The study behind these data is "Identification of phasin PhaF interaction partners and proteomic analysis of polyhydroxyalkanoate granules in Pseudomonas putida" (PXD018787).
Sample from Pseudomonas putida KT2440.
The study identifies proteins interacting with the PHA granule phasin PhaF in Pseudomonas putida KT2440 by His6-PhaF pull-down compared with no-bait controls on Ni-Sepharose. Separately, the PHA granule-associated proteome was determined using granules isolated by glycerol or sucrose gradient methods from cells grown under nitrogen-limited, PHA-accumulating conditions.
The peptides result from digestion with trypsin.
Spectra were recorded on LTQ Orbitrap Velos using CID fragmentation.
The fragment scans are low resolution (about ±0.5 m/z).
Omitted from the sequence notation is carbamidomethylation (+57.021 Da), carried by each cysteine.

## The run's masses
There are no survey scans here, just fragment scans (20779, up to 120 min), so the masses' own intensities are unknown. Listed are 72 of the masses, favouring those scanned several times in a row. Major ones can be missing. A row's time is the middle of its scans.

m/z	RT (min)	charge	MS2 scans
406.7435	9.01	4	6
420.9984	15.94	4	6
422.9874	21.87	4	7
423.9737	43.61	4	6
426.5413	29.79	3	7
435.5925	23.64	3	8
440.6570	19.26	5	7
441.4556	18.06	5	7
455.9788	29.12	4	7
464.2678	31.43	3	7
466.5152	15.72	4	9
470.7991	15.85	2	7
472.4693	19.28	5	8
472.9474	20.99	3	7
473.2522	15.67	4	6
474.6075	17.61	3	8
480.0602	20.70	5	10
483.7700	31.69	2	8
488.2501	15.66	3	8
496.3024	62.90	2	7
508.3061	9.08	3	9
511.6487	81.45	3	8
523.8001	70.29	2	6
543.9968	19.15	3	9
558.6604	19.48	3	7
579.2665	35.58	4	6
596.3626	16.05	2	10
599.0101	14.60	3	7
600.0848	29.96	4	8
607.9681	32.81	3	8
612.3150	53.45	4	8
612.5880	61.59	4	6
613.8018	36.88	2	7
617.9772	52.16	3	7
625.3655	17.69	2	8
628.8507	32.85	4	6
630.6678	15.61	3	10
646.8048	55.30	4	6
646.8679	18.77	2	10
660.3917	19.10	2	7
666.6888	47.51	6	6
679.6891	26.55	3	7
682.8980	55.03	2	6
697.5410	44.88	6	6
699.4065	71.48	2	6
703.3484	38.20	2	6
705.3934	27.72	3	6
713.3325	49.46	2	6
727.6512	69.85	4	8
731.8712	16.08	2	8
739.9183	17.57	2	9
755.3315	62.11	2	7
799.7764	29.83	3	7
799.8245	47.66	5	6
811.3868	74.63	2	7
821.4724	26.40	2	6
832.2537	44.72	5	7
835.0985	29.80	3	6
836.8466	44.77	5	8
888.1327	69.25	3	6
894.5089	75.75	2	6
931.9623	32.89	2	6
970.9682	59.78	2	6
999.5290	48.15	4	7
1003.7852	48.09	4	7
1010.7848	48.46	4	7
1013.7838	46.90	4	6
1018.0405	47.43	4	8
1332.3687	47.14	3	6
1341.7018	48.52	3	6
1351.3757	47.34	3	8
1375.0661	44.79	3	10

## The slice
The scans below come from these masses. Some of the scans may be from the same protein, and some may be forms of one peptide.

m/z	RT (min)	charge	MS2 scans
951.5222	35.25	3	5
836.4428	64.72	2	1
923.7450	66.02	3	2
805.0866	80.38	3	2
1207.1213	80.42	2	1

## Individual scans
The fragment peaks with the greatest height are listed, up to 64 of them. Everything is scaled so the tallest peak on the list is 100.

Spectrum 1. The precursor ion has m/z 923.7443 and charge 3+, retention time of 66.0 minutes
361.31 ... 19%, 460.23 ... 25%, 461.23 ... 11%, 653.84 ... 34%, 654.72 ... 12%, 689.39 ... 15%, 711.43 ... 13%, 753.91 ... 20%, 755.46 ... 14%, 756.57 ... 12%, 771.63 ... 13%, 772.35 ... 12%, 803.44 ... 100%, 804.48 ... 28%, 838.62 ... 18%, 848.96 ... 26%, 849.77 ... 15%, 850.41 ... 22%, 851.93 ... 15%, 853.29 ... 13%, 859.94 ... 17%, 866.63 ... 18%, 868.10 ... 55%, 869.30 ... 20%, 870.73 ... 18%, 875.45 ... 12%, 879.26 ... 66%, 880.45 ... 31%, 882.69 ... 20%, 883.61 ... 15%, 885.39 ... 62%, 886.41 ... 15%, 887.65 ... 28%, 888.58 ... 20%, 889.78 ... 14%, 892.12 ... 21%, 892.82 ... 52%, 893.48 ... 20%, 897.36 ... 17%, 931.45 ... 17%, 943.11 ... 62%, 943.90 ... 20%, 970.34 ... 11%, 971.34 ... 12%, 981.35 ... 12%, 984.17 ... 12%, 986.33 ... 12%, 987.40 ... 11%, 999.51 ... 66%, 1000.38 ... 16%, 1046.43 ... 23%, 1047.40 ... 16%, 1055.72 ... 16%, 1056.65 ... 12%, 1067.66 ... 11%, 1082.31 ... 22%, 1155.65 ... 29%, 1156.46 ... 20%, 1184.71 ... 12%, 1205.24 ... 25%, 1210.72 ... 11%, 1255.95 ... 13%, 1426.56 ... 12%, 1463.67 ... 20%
Interpretation: TDANAADLLTSDCDPYDQPFVVGER
P(correct): 99%
Alternatives: none
Fragment ions: 803.44 [y7], 999.51 [y17++], 885.39 [b9], 943.11 [y16++], 892.82 [y15++], 653.84 [y11++], 1155.65 [b21++], 804.48 [y7 iso1], 848.96 [y14++], 1205.24 [b22++], 460.23 [y4], 1046.43 [y9], 1463.67 [b14], 361.31 [y3], 931.45 [y8], 1047.40 [y9 iso1], 886.41 [b9 iso1], 689.39 [y6-NH3], 711.43 [y12++], 853.29 [b16-H2O++], 1184.71 [y21++], 984.17 [b18++], 772.35 [b8], 986.33 [b10]

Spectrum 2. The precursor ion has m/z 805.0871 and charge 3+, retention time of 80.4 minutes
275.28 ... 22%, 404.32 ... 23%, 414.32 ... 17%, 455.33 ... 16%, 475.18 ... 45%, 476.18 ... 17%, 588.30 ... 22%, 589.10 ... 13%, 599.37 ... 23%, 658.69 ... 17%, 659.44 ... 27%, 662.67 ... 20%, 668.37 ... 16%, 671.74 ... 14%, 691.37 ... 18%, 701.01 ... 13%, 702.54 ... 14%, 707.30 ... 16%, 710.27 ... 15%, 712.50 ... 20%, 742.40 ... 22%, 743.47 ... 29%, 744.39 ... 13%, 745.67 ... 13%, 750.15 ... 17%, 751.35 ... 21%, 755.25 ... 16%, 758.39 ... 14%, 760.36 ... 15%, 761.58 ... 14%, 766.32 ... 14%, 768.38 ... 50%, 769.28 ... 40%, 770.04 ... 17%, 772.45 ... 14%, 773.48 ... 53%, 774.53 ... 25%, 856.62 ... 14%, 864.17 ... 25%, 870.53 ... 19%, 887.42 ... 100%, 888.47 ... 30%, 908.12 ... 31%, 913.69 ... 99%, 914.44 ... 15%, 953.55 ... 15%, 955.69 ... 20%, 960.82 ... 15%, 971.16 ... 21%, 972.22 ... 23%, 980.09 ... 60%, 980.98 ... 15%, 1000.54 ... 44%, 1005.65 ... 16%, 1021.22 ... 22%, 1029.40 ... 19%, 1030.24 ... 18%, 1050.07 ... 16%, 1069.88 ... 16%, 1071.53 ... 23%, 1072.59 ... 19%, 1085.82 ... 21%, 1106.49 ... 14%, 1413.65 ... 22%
Interpretation: IELVGSSPTSIEEAINNALAEAGK
P(correct): 99%
Alternatives: none
Fragment ions: 887.42 [y9], 913.69 [b18++], 980.09 [y20++], 773.48 [y8], 475.18 [y5], 1000.54 [y10], 908.12 [y18++], 888.47 [y9 iso1], 659.44 [y7], 774.53 [y8 iso1], 404.32 [y4], 599.37 [b6], 1071.53 [y11], 275.28 [y3], 1413.65 [b14], 588.30 [y6], 1072.59 [y11 iso1], 1029.40 [y21++], 476.18 [y5 iso1], 455.33 [b4], 668.37 [b7-H2O], 1005.65 [b20++], 707.30 [b14++], 953.55 [b10-H2O], 671.74 [b13++]

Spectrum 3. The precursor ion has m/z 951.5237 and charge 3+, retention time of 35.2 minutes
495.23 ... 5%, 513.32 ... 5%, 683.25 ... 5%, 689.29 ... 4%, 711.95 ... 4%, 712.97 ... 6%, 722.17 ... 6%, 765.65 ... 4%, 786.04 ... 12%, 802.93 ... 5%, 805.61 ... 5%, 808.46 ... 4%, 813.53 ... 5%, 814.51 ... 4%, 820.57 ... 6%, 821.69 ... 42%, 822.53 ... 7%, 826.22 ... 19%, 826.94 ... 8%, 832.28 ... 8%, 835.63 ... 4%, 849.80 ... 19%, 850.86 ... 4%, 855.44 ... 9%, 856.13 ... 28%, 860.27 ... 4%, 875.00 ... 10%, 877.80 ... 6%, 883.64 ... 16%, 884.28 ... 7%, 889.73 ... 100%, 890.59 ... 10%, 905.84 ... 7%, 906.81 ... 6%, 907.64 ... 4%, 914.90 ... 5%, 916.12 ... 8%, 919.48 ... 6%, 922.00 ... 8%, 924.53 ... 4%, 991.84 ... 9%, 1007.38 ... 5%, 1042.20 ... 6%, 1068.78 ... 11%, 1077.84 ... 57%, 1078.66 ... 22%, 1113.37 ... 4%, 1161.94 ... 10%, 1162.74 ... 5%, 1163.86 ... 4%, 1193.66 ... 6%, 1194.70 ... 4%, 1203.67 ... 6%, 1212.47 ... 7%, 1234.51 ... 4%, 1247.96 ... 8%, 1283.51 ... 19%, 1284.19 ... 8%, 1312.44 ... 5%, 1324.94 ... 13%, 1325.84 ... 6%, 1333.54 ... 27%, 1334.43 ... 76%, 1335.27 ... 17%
Interpretation: not identified

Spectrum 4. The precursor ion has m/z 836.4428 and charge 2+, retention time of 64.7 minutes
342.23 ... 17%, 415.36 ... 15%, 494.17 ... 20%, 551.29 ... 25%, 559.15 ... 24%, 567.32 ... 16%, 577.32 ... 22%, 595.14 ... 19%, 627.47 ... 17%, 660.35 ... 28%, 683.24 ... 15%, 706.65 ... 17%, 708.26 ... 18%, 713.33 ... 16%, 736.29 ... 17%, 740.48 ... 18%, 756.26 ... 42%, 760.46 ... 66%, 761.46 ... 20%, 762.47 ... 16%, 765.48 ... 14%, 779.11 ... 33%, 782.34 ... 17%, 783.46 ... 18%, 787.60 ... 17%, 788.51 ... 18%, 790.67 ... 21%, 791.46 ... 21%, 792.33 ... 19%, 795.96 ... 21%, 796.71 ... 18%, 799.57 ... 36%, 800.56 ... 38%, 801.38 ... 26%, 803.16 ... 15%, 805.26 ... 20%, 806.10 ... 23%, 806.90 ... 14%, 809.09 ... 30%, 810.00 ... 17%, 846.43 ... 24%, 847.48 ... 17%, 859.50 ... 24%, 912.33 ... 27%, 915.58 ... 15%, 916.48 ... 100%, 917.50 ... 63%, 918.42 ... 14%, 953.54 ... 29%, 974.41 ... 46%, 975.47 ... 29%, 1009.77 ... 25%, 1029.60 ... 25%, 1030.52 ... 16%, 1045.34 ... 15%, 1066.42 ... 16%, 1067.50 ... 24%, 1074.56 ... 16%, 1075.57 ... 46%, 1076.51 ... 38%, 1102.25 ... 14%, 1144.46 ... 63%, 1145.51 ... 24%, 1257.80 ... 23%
Interpretation: N[Deamidated]GEIIDLGVSQGLVEK
P(correct): 65%
Alternatives: none
Fragment ions: 916.48 [y9], 760.46 [y7], 917.50 [y9 iso1], 1144.46 [y11], 756.26 [b7], 779.11 [y15++], 912.33 [b9], 1029.60 [y10], 859.50 [y8], 1145.51 [y11 iso1], 1257.80 [y12], 761.46 [y7 iso1], 1030.52 [y10 iso1]

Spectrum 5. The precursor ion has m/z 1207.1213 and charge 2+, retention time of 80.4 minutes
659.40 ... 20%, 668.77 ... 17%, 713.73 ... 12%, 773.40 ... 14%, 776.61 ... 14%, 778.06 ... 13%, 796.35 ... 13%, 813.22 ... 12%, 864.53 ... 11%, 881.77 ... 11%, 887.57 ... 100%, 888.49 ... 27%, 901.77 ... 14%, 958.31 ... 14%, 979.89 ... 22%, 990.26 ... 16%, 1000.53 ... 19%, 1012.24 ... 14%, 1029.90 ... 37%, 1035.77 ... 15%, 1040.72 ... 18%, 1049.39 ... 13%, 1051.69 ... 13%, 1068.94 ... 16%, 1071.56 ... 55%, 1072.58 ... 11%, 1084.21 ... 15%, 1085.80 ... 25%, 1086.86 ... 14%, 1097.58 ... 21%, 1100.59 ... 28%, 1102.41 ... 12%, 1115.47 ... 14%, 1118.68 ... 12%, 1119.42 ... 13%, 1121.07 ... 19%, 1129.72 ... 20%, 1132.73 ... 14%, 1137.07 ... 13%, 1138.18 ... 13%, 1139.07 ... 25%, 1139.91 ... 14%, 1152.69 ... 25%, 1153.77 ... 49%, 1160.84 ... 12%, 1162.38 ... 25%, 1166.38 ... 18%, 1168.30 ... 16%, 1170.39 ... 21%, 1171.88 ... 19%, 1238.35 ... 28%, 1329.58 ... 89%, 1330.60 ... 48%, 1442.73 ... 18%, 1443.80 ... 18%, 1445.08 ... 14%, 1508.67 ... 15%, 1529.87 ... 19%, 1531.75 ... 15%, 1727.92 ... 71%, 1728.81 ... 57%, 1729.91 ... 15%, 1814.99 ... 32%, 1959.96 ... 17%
Same neutral mass as scan 2, at another charge and at about the same time. Shared peaks include scan 2's y7, y8, y9, y10 and y11.
Interpretation: IELVGSSPTSIEEAINNALAEAGK
P(correct): 99%
Alternatives: none
Fragment ions: 887.57 [y9], 1329.58 [y13], 1727.92 [y17], 1728.81 [y17 iso1], 1071.56 [y11], 1330.60 [y13 iso1], 1029.90 [y21++], 1814.99 [y18], 888.49 [y9 iso1], 659.40 [y7], 1529.87 [y15], 1000.53 [y10], 1443.80 [y14 iso1], 1442.73 [y14], 773.40 [y8], 864.53 [y17++], 1072.58 [y11 iso1]

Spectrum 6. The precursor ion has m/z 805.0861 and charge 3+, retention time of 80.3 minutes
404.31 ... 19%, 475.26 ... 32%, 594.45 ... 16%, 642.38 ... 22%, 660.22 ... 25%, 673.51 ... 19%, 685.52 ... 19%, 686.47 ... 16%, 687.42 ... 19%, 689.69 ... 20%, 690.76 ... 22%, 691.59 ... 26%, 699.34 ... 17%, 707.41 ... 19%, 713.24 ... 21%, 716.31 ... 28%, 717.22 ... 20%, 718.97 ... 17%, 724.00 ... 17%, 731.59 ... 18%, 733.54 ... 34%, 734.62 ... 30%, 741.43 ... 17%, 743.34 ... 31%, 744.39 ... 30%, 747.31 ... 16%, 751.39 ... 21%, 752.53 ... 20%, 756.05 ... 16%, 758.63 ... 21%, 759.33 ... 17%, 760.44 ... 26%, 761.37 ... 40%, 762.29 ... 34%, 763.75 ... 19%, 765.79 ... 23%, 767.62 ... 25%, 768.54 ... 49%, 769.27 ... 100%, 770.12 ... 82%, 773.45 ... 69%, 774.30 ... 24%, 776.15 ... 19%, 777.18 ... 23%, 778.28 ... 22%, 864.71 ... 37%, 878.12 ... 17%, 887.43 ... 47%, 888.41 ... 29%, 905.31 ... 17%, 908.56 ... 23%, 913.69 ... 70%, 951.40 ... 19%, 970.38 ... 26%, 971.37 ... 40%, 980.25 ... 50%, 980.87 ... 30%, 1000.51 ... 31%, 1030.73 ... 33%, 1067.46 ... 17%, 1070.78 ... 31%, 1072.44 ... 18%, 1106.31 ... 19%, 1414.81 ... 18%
The same precursor as scan 2 and at about the same time. The peaks in common include that scan's b14++, b18++, y4, y5, y8, y9, y10 and y20++.
Interpretation: IELVGSSPTSIEEAINNALAEAGK
P(correct): 90%
Alternatives: none
Fragment ions: 913.69 [b18++], 773.45 [y8], 980.25 [y20++], 887.43 [y9], 864.71 [y17++], 475.26 [y5], 1000.51 [y10], 888.41 [y9 iso1], 774.30 [y8 iso1], 404.31 [y4], 707.41 [b14++], 763.75 [b15++], 951.40 [y19++], 878.12 [b17++]

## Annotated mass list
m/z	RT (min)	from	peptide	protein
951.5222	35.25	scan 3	no label	-
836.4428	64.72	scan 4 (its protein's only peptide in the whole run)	N[Deamidated]GEIIDLGVSQGLVEK (uncertain)	recA, if the peptide is right (rests on one peptide)
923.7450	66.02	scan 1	TDANAADLLTSDCDPYDQPFVVGER	aceA
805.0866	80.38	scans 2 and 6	IELVGSSPTSIEEAINNALAEAGK	Dodecin flavoprotein (Q88RP3)
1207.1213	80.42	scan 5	IELVGSSPTSIEEAINNALAEAGK	Dodecin flavoprotein (Q88RP3)